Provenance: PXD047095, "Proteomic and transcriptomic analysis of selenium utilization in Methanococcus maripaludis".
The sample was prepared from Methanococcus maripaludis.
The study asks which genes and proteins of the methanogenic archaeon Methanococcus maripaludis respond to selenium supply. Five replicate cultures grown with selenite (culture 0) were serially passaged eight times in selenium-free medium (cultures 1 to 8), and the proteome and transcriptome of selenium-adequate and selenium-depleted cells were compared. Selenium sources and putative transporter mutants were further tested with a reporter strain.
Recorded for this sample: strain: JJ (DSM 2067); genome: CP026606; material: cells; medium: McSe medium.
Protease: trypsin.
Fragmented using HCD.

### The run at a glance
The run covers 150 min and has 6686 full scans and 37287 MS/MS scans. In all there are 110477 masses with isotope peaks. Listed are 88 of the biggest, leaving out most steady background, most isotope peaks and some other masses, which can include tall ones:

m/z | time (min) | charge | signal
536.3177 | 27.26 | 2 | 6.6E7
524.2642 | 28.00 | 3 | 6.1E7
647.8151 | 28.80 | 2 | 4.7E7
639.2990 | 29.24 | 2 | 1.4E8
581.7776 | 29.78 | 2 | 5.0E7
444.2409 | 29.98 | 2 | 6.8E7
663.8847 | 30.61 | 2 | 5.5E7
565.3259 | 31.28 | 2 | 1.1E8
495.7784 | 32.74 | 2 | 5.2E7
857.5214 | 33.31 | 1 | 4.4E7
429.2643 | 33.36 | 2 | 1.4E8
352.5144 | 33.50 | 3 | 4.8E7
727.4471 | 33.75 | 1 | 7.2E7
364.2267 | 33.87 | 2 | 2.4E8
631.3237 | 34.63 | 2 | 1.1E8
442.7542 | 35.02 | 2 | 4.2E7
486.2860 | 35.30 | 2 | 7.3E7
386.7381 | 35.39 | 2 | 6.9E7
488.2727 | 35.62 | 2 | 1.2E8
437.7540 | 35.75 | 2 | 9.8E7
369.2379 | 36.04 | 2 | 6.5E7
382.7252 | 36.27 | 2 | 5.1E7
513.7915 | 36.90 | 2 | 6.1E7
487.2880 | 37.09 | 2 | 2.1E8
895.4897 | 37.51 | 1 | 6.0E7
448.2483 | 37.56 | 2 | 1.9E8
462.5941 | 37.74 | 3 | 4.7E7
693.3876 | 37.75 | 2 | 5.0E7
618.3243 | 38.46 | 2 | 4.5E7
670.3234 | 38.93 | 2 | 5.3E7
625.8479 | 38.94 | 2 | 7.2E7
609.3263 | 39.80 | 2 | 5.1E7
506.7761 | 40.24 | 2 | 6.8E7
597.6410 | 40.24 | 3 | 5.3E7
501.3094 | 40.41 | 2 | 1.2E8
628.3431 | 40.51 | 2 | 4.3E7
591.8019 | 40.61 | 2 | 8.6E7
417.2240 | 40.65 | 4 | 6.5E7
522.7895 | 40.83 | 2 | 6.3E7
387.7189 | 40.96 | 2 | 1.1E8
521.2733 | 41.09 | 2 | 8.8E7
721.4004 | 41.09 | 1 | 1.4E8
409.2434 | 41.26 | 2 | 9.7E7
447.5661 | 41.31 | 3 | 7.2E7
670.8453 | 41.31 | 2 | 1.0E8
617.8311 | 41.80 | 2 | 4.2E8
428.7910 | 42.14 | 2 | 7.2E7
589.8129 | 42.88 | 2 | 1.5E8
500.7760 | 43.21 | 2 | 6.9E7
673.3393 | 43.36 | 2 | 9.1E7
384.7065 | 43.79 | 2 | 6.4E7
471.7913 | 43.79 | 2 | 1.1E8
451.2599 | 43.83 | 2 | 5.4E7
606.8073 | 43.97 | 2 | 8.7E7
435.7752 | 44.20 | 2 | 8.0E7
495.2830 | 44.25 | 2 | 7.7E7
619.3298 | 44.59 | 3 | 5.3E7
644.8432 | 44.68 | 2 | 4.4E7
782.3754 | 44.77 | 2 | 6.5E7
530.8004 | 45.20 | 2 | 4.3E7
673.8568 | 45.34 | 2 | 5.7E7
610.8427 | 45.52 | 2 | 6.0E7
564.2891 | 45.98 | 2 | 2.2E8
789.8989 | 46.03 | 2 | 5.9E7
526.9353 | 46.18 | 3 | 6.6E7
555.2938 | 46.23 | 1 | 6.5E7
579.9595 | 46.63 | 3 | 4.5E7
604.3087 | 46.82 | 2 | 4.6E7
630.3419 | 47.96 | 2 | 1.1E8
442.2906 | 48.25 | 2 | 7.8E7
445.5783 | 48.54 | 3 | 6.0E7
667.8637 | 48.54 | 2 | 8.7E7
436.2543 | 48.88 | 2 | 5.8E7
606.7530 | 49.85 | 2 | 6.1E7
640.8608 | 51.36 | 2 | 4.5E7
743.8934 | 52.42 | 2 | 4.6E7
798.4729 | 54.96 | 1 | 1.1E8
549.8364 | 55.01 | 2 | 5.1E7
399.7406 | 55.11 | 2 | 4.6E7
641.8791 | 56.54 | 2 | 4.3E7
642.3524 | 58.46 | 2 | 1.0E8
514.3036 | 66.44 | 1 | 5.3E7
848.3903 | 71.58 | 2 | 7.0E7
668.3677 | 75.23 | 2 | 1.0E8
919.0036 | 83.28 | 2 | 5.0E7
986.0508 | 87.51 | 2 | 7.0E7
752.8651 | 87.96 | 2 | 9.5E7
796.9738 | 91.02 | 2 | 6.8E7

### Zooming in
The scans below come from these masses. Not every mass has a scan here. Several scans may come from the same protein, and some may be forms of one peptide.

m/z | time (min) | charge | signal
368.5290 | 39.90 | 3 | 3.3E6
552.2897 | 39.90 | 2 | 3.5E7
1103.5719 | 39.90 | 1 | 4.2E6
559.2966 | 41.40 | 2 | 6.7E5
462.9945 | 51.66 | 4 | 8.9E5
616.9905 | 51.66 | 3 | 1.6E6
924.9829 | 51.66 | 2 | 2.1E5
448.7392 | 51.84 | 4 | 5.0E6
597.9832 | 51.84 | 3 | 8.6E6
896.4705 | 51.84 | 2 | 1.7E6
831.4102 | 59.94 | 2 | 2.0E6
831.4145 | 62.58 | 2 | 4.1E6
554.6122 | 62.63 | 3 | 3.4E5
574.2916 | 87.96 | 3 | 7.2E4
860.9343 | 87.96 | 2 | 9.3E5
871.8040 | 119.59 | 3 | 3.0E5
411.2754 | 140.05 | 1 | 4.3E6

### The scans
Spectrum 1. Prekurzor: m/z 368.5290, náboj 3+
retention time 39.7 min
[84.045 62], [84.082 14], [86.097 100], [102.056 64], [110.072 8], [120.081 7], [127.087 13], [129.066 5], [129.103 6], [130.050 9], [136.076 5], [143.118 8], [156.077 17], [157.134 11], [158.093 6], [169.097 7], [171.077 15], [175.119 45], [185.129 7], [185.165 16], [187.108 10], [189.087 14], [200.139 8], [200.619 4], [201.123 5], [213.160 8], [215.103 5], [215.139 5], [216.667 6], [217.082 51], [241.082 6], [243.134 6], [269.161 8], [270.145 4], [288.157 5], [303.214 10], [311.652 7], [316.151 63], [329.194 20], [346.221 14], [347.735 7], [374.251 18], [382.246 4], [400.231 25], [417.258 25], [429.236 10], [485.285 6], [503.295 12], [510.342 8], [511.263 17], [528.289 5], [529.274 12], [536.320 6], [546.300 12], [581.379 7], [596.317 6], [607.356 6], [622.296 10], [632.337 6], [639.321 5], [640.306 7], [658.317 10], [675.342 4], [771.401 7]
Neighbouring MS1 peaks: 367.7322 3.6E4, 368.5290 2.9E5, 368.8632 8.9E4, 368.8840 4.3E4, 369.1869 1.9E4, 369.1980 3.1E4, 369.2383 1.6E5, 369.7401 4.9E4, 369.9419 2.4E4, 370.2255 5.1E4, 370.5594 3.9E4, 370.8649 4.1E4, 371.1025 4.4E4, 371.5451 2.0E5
Peak assignments:
y1 +R 175.119
y2 +K[Carbamyl] 346.221
y3 +A 417.258
y4 +E 546.300
y5 +E 675.342
b2 +TD 217.082
b3 +V 316.151
b4 +L 429.236
y1-NH3 158.093
y2-NH3 329.194
y3-NH3 400.231
y3-NH3++ 200.619
y4-H2O 528.289
y4-NH3 529.274
y5-NH3 658.317
y6-NH3 771.401
a2 189.087
a3 288.157
internal VL-CO 185.165
internal DV-CO 187.108
internal VL 213.160
internal DV 215.103
internal LE-CO 215.139
internal LE 243.134
imm(E-H2O) 84.045
imm(L/I) 86.097
imm(E) 102.056
Suggested sequence: TDVLEEAK[Carbamyl]R, probability 0.90
Source protein: Acetyl-CoA decarbonylase/synthase complex subunit alpha (cdhA, A0A2L1C7U5)

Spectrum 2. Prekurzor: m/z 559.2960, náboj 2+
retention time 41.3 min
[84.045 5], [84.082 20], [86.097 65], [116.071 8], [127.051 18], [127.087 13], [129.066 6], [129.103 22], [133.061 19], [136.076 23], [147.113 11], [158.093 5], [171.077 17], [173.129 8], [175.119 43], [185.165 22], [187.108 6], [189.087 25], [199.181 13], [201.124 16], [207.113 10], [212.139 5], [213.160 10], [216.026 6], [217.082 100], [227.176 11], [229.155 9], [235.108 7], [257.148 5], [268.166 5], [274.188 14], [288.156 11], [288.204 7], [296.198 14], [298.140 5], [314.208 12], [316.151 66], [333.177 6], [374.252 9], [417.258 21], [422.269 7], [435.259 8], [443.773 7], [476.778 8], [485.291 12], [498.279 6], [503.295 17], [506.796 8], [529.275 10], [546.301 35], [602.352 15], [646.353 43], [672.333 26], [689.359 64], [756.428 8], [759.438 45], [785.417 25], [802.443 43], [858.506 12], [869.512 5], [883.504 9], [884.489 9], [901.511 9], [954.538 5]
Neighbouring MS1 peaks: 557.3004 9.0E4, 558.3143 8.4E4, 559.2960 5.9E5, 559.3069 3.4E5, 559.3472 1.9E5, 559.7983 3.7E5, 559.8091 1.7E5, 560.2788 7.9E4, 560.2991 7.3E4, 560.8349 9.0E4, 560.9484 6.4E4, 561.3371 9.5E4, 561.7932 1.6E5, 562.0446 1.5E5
Relative to scan 1, this peptide measures about 14.01 Da heavier. Recurring here: scan 1's b2, b3 and y1. Shifted by that mass: that scan's y5 to 689.359.
Peak assignments:
y1 +R 175.119
y3 +AK 374.252
y4 +E 503.295
y5 +E[Carbamidomethyl] 689.359
y6 +L 802.443
y7 +V 901.511
b2 +TD 217.082
b3 +V 316.151
y1-NH3 158.093
y5-NH3 672.333
y6-NH3 785.417
y7-H2O 883.504
y7-NH3 884.489
b3-H2O 298.140
a2 189.087
a3 288.156
internal VL-CO 185.165
internal VL 213.160
imm(E-H2O) 84.045
imm(K-NH3) 84.082
imm(L/I) 86.097
Suggested sequence: TDVLE[Carbamidomethyl]EAKR, probability 0.75; alternatively other, probability 0.25
Source protein: Acetyl-CoA decarbonylase/synthase complex subunit alpha (cdhA, A0A2L1C7U5), if the peptide is right

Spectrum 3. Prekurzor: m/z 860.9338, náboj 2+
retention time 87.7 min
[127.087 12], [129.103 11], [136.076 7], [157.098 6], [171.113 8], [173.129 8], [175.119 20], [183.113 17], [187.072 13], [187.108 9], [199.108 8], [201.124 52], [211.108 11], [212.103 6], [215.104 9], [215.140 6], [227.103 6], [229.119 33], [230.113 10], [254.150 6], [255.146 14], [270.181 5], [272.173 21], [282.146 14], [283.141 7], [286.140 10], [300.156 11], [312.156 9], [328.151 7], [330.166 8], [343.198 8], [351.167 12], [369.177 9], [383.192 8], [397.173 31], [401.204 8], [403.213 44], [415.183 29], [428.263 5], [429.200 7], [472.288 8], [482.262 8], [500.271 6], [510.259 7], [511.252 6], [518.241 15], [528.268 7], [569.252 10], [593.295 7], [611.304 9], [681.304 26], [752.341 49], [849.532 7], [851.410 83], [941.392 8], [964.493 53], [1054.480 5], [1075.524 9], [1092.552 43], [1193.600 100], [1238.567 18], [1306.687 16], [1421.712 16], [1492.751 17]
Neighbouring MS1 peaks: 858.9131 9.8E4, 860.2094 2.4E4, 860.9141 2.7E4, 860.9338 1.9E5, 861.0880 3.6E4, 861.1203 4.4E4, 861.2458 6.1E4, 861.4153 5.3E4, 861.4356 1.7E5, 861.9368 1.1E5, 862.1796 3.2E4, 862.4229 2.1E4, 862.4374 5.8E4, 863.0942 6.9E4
Peak assignments:
y1 +R 175.119
y2 +P 272.173
y3 +M 403.213
y4 +D 518.241
y5 +Y 681.304
y6 +A 752.341
y7 +V 851.410
y8 +I 964.493
y9 +Q 1092.552
y10 +T 1193.600
y11 +I 1306.687
y12 +D 1421.712
y13 +A 1492.751
b2 +EV 229.119
b3 +A 300.156
b4 +D 415.183
b5 +I 528.268
y2-NH3 255.146
y9-NH3 1075.524
b2-H2O 211.108
b3-H2O 282.146
b4-H2O 397.173
b5-H2O 510.259
b6-H2O 611.304
a2 201.124
a5 500.271
internal VA 171.113
internal AD 187.072
internal TQ-H2O 212.103
internal IT 215.140
internal TQ 230.113
internal VAD 286.140
internal DIT-H2O 312.156
internal DIT 330.166
internal ITQ 343.198
internal ADIT 401.204
imm(Y) 136.076
Suggested sequence: EVADITQIVAYDMPR, probability 0.99
Source protein: Acetyl-CoA decarbonylase/synthase complex subunit alpha (cdhA, A0A2L1C7U5)

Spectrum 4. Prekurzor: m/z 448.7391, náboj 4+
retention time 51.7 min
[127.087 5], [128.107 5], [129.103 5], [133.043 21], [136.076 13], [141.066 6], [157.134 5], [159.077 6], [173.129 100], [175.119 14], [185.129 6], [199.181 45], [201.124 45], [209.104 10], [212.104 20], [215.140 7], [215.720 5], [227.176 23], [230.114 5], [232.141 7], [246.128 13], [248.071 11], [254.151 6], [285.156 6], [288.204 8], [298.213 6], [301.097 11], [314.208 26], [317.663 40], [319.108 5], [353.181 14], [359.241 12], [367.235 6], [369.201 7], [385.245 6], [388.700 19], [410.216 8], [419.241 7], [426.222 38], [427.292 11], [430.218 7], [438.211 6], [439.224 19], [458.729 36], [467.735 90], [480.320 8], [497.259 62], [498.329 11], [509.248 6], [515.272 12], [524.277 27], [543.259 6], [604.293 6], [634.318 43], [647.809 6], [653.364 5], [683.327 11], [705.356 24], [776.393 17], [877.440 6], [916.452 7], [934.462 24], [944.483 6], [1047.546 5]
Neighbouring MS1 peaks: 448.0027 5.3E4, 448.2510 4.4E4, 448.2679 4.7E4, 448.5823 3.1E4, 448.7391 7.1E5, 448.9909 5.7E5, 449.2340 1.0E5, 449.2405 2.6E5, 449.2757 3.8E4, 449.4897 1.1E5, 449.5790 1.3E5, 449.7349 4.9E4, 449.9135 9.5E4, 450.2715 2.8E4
Peak assignments:
y1 +R 175.119
y2 +G 232.141
y3 +H 369.201
y4 +G 426.222
y5 +A 497.259
y6 +H 634.318
y6++ 317.663
y7 +A 705.356
y7++ 353.181
y8 +A 776.393
y8++ 388.700
y9 +T 877.440
y9++ 439.224
y10 +G 934.462
y10++ 467.735
y11 +I 1047.546
y11++ 524.277
y12++ +C[Carbamidomethyl] 604.293
y13++ +S 647.809
y14++ +A 683.327
b2 +TV 201.124
b3 +L 314.208
b4 +L 427.292
b5 +A 498.329
y9-H2O++ 430.218
y10-H2O 916.452
y10-H2O++ 458.729
y11-H2O++ 515.272
b5-H2O 480.320
a2 173.129
internal AS-H2O 141.066
internal LA-CO 157.134
internal AS 159.077
internal LA 185.129
internal LL-CO 199.181
internal AH 209.104
internal GTA-H2O 212.104
internal LL 227.176
internal GTA 230.114
internal SC[Carbamidomethyl] 248.071
internal LLA 298.213
internal ASC[Carbamidomethyl]-H2O 301.097
internal ASC[Carbamidomethyl] 319.108
internal LLAS 385.245
imm(C(cam)) 133.043
Suggested sequence: TVLLASC[Carbamidomethyl]IGTAAHAGHGR, probability 0.99
Source protein: Acetyl-CoA decarbonylase/synthase complex subunit alpha (cdhA, A0A2L1C7U5)

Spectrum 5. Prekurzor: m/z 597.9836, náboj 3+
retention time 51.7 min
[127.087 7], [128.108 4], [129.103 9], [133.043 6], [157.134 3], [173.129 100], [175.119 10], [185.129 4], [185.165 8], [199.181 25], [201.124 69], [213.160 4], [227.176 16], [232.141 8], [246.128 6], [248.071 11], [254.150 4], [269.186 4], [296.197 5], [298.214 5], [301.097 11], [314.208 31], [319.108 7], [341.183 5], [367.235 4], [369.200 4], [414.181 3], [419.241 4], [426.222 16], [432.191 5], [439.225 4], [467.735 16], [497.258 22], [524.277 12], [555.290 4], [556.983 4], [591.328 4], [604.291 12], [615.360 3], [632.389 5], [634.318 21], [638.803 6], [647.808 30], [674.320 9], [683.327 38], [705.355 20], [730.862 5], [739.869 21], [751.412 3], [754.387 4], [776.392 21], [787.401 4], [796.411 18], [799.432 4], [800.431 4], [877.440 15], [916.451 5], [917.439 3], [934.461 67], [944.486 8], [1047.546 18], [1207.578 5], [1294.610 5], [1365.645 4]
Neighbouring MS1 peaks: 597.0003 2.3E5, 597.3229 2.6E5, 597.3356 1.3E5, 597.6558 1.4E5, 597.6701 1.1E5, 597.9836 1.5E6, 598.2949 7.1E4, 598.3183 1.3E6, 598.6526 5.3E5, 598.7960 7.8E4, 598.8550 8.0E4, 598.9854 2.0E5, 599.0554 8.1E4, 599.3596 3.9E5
The same neutral mass as scan 4, in a different charge state and at about the same time. Shared peaks include that scan's y9++, y10, y10++, y11, y11++, y12++, y13++ and y14++.
Peak assignments:
y1 +R 175.119
y2 +G 232.141
y3 +H 369.200
y4 +G 426.222
y5 +A 497.258
y6 +H 634.318
y7 +A 705.355
y8 +A 776.392
y9 +T 877.440
y9++ 439.225
y10 +G 934.461
y10++ 467.735
y11 +I 1047.546
y11++ 524.277
y12 +C[Carbamidomethyl] 1207.578
y12++ 604.291
y13 +S 1294.610
y13++ 647.808
y14 +A 1365.645
y14++ 683.327
y15++ +L 739.869
y16++ +L 796.411
b2 +TV 201.124
b3 +L 314.208
y10-H2O 916.451
y10-NH3 917.439
y13-H2O++ 638.803
y14-H2O++ 674.320
y15-H2O++ 730.862
y16-H2O++ 787.401
b3-H2O 296.197
a2 173.129
internal LA-CO 157.134
internal LA 185.129
internal VL-CO 185.165
internal LL-CO 199.181
internal VL 213.160
internal LL 227.176
internal SC[Carbamidomethyl] 248.071
internal LLA 298.214
internal ASC[Carbamidomethyl]-H2O 301.097
internal ASC[Carbamidomethyl] 319.108
internal LASC[Carbamidomethyl] 432.191
imm(C(cam)) 133.043
Suggested sequence: TVLLASC[Carbamidomethyl]IGTAAHAGHGR, probability 0.99
Source protein: Acetyl-CoA decarbonylase/synthase complex subunit alpha (cdhA, A0A2L1C7U5)

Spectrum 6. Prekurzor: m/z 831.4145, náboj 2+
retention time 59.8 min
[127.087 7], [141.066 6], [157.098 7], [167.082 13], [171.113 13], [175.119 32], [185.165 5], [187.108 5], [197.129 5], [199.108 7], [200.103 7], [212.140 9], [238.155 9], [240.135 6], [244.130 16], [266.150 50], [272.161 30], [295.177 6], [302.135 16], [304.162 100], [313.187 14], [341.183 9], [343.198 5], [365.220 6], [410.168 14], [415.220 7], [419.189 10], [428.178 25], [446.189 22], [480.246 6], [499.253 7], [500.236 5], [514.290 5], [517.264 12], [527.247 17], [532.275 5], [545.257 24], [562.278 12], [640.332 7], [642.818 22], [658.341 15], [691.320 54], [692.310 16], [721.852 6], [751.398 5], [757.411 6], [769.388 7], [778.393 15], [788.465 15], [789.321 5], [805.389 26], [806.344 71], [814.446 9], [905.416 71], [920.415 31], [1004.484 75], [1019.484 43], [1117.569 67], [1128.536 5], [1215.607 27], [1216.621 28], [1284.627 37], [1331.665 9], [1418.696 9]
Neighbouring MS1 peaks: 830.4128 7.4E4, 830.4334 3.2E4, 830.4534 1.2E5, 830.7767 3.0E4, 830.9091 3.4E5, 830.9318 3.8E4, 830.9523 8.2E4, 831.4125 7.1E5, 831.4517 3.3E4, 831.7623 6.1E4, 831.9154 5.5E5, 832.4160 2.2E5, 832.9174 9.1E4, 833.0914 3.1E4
Peak assignments:
y1 +R 175.119
y4 +QC[Carbamidomethyl]V 562.278
y5 +E 691.320
y6 +D 806.344
y7 +V 905.416
y8 +V 1004.484
y9 +I 1117.569
y11 +DV 1331.665
y12 +S 1418.696
b3 +SGV 244.130
b5 +SD 446.189
b6 +V 545.257
b7 +I 658.341
b8 +V 757.411
y6-NH3 789.321
b5-H2O 428.178
b6-H2O 527.247
b7-H2O 640.332
a6 517.264
internal GV 157.098
internal VS 187.108
internal VSD 302.135
internal SDVI 415.220
Suggested sequence: SGVSDVIVVDEQC[Carbamidomethyl]VR, probability 0.99
Source protein: Acetyl-CoA decarbonylase/synthase complex subunit alpha (cdhA, A0A2L1C7U5)

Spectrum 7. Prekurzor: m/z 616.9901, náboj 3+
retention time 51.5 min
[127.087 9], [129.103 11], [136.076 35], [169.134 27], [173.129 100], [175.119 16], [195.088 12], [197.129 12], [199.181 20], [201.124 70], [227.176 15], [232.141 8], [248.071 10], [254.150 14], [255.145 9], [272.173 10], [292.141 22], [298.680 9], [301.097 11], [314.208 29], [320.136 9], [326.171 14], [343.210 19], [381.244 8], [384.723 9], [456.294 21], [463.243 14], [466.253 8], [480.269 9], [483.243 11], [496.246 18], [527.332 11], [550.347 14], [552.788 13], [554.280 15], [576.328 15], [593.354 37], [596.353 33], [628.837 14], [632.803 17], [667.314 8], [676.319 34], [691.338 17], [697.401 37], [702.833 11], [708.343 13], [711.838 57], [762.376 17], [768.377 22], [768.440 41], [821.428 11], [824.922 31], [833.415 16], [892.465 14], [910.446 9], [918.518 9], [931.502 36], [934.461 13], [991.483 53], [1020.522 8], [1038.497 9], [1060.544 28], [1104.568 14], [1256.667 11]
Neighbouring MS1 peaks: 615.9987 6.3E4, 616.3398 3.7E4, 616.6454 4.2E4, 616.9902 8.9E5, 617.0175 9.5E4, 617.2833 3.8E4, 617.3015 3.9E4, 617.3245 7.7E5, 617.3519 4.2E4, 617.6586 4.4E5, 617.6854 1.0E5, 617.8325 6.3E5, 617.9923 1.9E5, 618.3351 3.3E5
Compared with scan 5, this peptide measures about 57.02 Da heavier. Recurring here: scan 5's b2, b3, y1 and y2. Shifted by that mass: scan 5's y4 to 483.243, y5 to 554.280, y6 to 691.338, y7 to 762.376, y8 to 833.415.
Peak assignments:
y1 +R 175.119
y2 +G 232.141
y4 +GH[Carbamidomethyl] 483.243
y5 +A 554.280
y6 +H 691.338
y7 +A 762.376
y8 +A 833.415
y9 +T 934.461
y10 +G 991.483
y10++ 496.246
y11 +I 1104.568
y11++ 552.788
y12++ +C[Carbamidomethyl] 632.803
y13++ +S 676.319
y14++ +A 711.838
y15++ +L 768.377
y16++ +L 824.922
b2 +TV 201.124
b3 +L 314.208
y13-H2O++ 667.314
y14-H2O++ 702.833
a2 173.129
internal LL-CO 199.181
internal LL 227.176
internal SC[Carbamidomethyl] 248.071
Suggested sequence: TVLLASC[Carbamidomethyl]IGTAAHAGH[Carbamidomethyl]GR, probability 0.75; alternatively other, probability 0.25
Source protein: Acetyl-CoA decarbonylase/synthase complex subunit alpha (cdhA, A0A2L1C7U5), if the peptide is right

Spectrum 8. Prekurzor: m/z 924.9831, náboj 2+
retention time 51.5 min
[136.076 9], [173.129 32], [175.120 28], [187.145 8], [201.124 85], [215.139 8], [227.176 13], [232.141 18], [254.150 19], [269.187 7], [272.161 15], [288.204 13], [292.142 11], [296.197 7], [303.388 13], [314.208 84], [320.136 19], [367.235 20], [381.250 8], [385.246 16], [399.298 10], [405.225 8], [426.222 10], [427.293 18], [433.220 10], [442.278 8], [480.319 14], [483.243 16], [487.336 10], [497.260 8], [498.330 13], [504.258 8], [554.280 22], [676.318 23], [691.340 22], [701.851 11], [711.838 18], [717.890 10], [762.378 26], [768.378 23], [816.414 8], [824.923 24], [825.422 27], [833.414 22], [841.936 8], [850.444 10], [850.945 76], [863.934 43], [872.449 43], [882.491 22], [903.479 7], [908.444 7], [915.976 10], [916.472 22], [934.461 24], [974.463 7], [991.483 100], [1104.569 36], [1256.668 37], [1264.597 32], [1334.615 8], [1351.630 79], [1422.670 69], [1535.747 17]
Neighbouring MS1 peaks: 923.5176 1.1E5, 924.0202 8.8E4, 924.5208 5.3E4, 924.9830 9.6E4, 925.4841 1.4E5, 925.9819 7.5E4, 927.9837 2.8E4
Compared with scan 5, the neutral mass is about 57.02 Da heavier. Shared peaks include scan 5's b2, b3, y1 and y2. Moved by the same mass: scan 5's y3 to 426.222, y4 to 483.243, y5 to 554.280, y6 to 691.340, y7 to 762.378.
Peak assignments:
y1 +R 175.120
y2 +G 232.141
y3 +H[Carbamidomethyl] 426.222
y4 +G 483.243
y5 +A 554.280
y6 +H 691.340
y7 +A 762.378
y8 +A 833.414
y9 +T 934.461
y10 +G 991.483
y11 +I 1104.569
y12 +C[Carbamidomethyl] 1264.597
y13 +S 1351.630
y13++ 676.318
y14 +A 1422.670
y14++ 711.838
y15 +L 1535.747
y15++ 768.378
y16++ +L 824.923
b2 +TV 201.124
b3 +L 314.208
b4 +L 427.293
b5 +A 498.330
y10-NH3 974.463
y13-NH3 1334.615
y16-NH3++ 816.414
b3-H2O 296.197
b5-H2O 480.319
a2 173.129
a4 399.298
precursor-H2O++ 915.976
precursor-NH3++ 916.472
internal LL 227.176
internal LAS-H2O 254.150
internal LAS 272.161
internal LLAS 385.246
y16++ M+1 825.422
Suggested sequence: TVLLASC[Carbamidomethyl]IGTAAHAGH[Carbamidomethyl]GR, probability 0.85; alternatively other, probability 0.15
Source protein: Acetyl-CoA decarbonylase/synthase complex subunit alpha (cdhA, A0A2L1C7U5)

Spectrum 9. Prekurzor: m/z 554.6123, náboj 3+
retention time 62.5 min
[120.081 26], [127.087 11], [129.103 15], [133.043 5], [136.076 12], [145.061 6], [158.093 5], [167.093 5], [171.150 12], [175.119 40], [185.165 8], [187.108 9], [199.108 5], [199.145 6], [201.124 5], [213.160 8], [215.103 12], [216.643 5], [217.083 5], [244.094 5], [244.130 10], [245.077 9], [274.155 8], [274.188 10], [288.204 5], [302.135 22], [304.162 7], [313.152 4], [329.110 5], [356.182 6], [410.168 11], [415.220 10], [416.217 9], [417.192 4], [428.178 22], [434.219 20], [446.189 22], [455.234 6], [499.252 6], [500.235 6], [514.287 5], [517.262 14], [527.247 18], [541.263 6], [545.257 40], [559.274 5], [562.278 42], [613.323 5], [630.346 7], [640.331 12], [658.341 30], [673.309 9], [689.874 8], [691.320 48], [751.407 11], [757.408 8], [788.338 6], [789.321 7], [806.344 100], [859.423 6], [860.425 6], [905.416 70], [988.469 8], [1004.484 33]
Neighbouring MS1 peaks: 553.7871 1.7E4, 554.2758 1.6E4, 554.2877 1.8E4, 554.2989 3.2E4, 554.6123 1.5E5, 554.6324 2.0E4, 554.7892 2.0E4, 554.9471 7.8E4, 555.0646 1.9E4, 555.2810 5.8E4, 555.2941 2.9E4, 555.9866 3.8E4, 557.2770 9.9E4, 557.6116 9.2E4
The same neutral mass as scan 6, in a different charge state, but 3 min later. Shared peaks include that scan's b7, b8, y1, y4, y5, y6, y7 and y8.
Peak assignments:
y1 +R 175.119
y2 +V 274.188
y3 +C[Carbamidomethyl] 434.219
y4 +Q 562.278
y5 +E 691.320
y6 +D 806.344
y7 +V 905.416
y8 +V 1004.484
b2 +SG 145.061
b3 +V 244.130
b5 +SD 446.189
b6 +V 545.257
b7 +I 658.341
b8 +V 757.408
y1-NH3 158.093
y3-NH3 417.192
y5-H2O 673.309
y6-H2O 788.338
y6-NH3 789.321
b4-H2O 313.152
b5-H2O 428.178
b6-H2O 527.247
b7-H2O 640.331
a6 517.262
a7 630.346
internal VV-CO 171.150
internal VI-CO 185.165
internal VS 187.108
internal VV 199.145
internal VI 213.160
internal DV 215.103
internal DE-CO 217.083
internal DE 245.077
internal VSD 302.135
internal SDVI 415.220
imm(C(cam)) 133.043
Suggested sequence: SGVSDVIVVDEQC[Carbamidomethyl]VR, probability 0.99
Source protein: Acetyl-CoA decarbonylase/synthase complex subunit alpha (cdhA, A0A2L1C7U5)

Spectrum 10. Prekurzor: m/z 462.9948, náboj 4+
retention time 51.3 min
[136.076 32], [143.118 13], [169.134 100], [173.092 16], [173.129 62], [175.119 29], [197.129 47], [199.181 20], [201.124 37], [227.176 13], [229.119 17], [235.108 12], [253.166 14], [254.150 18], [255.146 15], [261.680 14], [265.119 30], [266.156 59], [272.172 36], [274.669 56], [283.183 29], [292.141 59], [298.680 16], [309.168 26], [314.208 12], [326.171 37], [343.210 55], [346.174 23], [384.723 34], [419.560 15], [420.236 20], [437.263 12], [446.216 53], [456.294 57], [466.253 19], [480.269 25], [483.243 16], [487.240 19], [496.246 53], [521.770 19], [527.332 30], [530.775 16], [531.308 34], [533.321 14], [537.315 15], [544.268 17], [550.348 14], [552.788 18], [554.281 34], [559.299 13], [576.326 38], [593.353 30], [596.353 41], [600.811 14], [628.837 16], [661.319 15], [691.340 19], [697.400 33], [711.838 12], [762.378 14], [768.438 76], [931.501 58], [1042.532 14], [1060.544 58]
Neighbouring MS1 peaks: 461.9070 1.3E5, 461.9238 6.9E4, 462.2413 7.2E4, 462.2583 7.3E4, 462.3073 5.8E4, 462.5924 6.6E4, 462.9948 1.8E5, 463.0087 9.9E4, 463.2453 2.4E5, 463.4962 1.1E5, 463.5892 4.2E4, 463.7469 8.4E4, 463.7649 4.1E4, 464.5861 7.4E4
Same neutral mass as scan 8, at another charge and at about the same time. The peaks in common include scan 8's b2, b3, y1, y4, y5, y6, y7 and y14++.
Peak assignments:
y1 +R 175.119
y4 +GH[Carbamidomethyl]G 483.243
y5 +A 554.281
y6 +H 691.340
y6++ 346.174
y7 +A 762.378
y10++ +GTA 496.246
y11++ +I 552.788
y14++ +ASC[Carbamidomethyl] 711.838
b2 +TV 201.124
b3 +L 314.208
y10-H2O++ 487.240
a2 173.129
Suggested sequence: TVLLASC[Carbamidomethyl]IGTAAHAGH[Carbamidomethyl]GR, probability 0.70; alternatively other, probability 0.30
Source protein: Acetyl-CoA decarbonylase/synthase complex subunit alpha (cdhA, A0A2L1C7U5), if the peptide is right

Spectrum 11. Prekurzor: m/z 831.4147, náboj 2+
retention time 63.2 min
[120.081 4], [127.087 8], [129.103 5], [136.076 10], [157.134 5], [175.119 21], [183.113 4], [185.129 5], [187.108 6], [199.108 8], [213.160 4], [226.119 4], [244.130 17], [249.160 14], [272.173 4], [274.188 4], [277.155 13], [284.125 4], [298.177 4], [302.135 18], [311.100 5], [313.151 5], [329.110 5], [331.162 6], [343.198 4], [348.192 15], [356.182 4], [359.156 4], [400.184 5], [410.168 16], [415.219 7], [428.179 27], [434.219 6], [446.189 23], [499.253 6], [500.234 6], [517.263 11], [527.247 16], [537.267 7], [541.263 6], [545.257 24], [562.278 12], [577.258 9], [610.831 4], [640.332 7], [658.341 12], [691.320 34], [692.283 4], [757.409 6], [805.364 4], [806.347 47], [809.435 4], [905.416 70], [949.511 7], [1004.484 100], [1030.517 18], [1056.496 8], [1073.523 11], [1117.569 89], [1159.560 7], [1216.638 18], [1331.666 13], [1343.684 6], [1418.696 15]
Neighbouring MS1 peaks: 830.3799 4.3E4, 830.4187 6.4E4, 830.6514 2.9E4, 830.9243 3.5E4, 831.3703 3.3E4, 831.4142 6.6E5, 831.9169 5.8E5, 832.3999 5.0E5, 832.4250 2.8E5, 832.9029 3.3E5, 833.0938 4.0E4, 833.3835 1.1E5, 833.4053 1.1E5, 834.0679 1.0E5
Same neutral mass as scan 9, at another charge. The peaks in common include that scan's y1, y2, y3, y4, y5, y6, y7 and y8.
Peak assignments:
y1 +R 175.119
y2 +V 274.188
y3 +C[Carbamidomethyl] 434.219
y4 +Q 562.278
y5 +E 691.320
y6 +D 806.347
y7 +V 905.416
y8 +V 1004.484
y9 +I 1117.569
y10 +V 1216.638
y11 +D 1331.666
y12 +S 1418.696
b3 +SGV 244.130
b4 +S 331.162
b5 +D 446.189
b6 +V 545.257
b7 +I 658.341
b8 +V 757.409
b3-H2O 226.119
b4-H2O 313.151
b5-H2O 428.179
b6-H2O 527.247
b7-H2O 640.332
a6 517.263
internal VS 187.108
internal VI 213.160
internal VSD-H2O 284.125
internal VSD 302.135
internal GVSD 359.156
internal SDVI 415.219
Suggested sequence: SGVSDVIVVDEQC[Carbamidomethyl]VR, probability 0.99
Source protein: Acetyl-CoA decarbonylase/synthase complex subunit alpha (cdhA, A0A2L1C7U5)

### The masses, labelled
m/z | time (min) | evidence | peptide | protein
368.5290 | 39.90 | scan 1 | TDVLEEAK[Carbamyl]R | cdhA
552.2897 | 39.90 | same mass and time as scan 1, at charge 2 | TDVLEEAK[Carbamyl]R | cdhA
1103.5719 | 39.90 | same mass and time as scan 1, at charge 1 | TDVLEEAK[Carbamyl]R | cdhA
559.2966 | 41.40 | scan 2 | TDVLE[Carbamidomethyl]EAKR (uncertain) | cdhA, if the peptide is right
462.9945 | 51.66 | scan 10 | TVLLASC[Carbamidomethyl]IGTAAHAGH[Carbamidomethyl]GR (uncertain) | cdhA, if the peptide is right
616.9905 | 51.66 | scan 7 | TVLLASC[Carbamidomethyl]IGTAAHAGH[Carbamidomethyl]GR (uncertain) | cdhA, if the peptide is right
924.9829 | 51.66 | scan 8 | TVLLASC[Carbamidomethyl]IGTAAHAGH[Carbamidomethyl]GR | cdhA
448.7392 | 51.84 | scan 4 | TVLLASC[Carbamidomethyl]IGTAAHAGHGR | cdhA
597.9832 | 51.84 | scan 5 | TVLLASC[Carbamidomethyl]IGTAAHAGHGR | cdhA
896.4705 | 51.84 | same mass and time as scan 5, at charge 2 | TVLLASC[Carbamidomethyl]IGTAAHAGHGR | cdhA
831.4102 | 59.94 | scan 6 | SGVSDVIVVDEQC[Carbamidomethyl]VR | cdhA
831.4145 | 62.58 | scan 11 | SGVSDVIVVDEQC[Carbamidomethyl]VR | cdhA
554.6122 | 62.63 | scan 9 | SGVSDVIVVDEQC[Carbamidomethyl]VR | cdhA
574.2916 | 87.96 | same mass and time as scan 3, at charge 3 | EVADITQIVAYDMPR | cdhA
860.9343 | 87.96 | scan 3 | EVADITQIVAYDMPR | cdhA
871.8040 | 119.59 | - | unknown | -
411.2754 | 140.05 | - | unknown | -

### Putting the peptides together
- Scans 1, 3, 4, 5, 6, 8, 9 and 11: 4 peptides of Acetyl-CoA decarbonylase/synthase complex subunit alpha (cdhA, A0A2L1C7U5). These scans cover residues 103-120, 208-222 and 304-327 of its 780 residues. Scans 2, 7 and 10 may belong here too.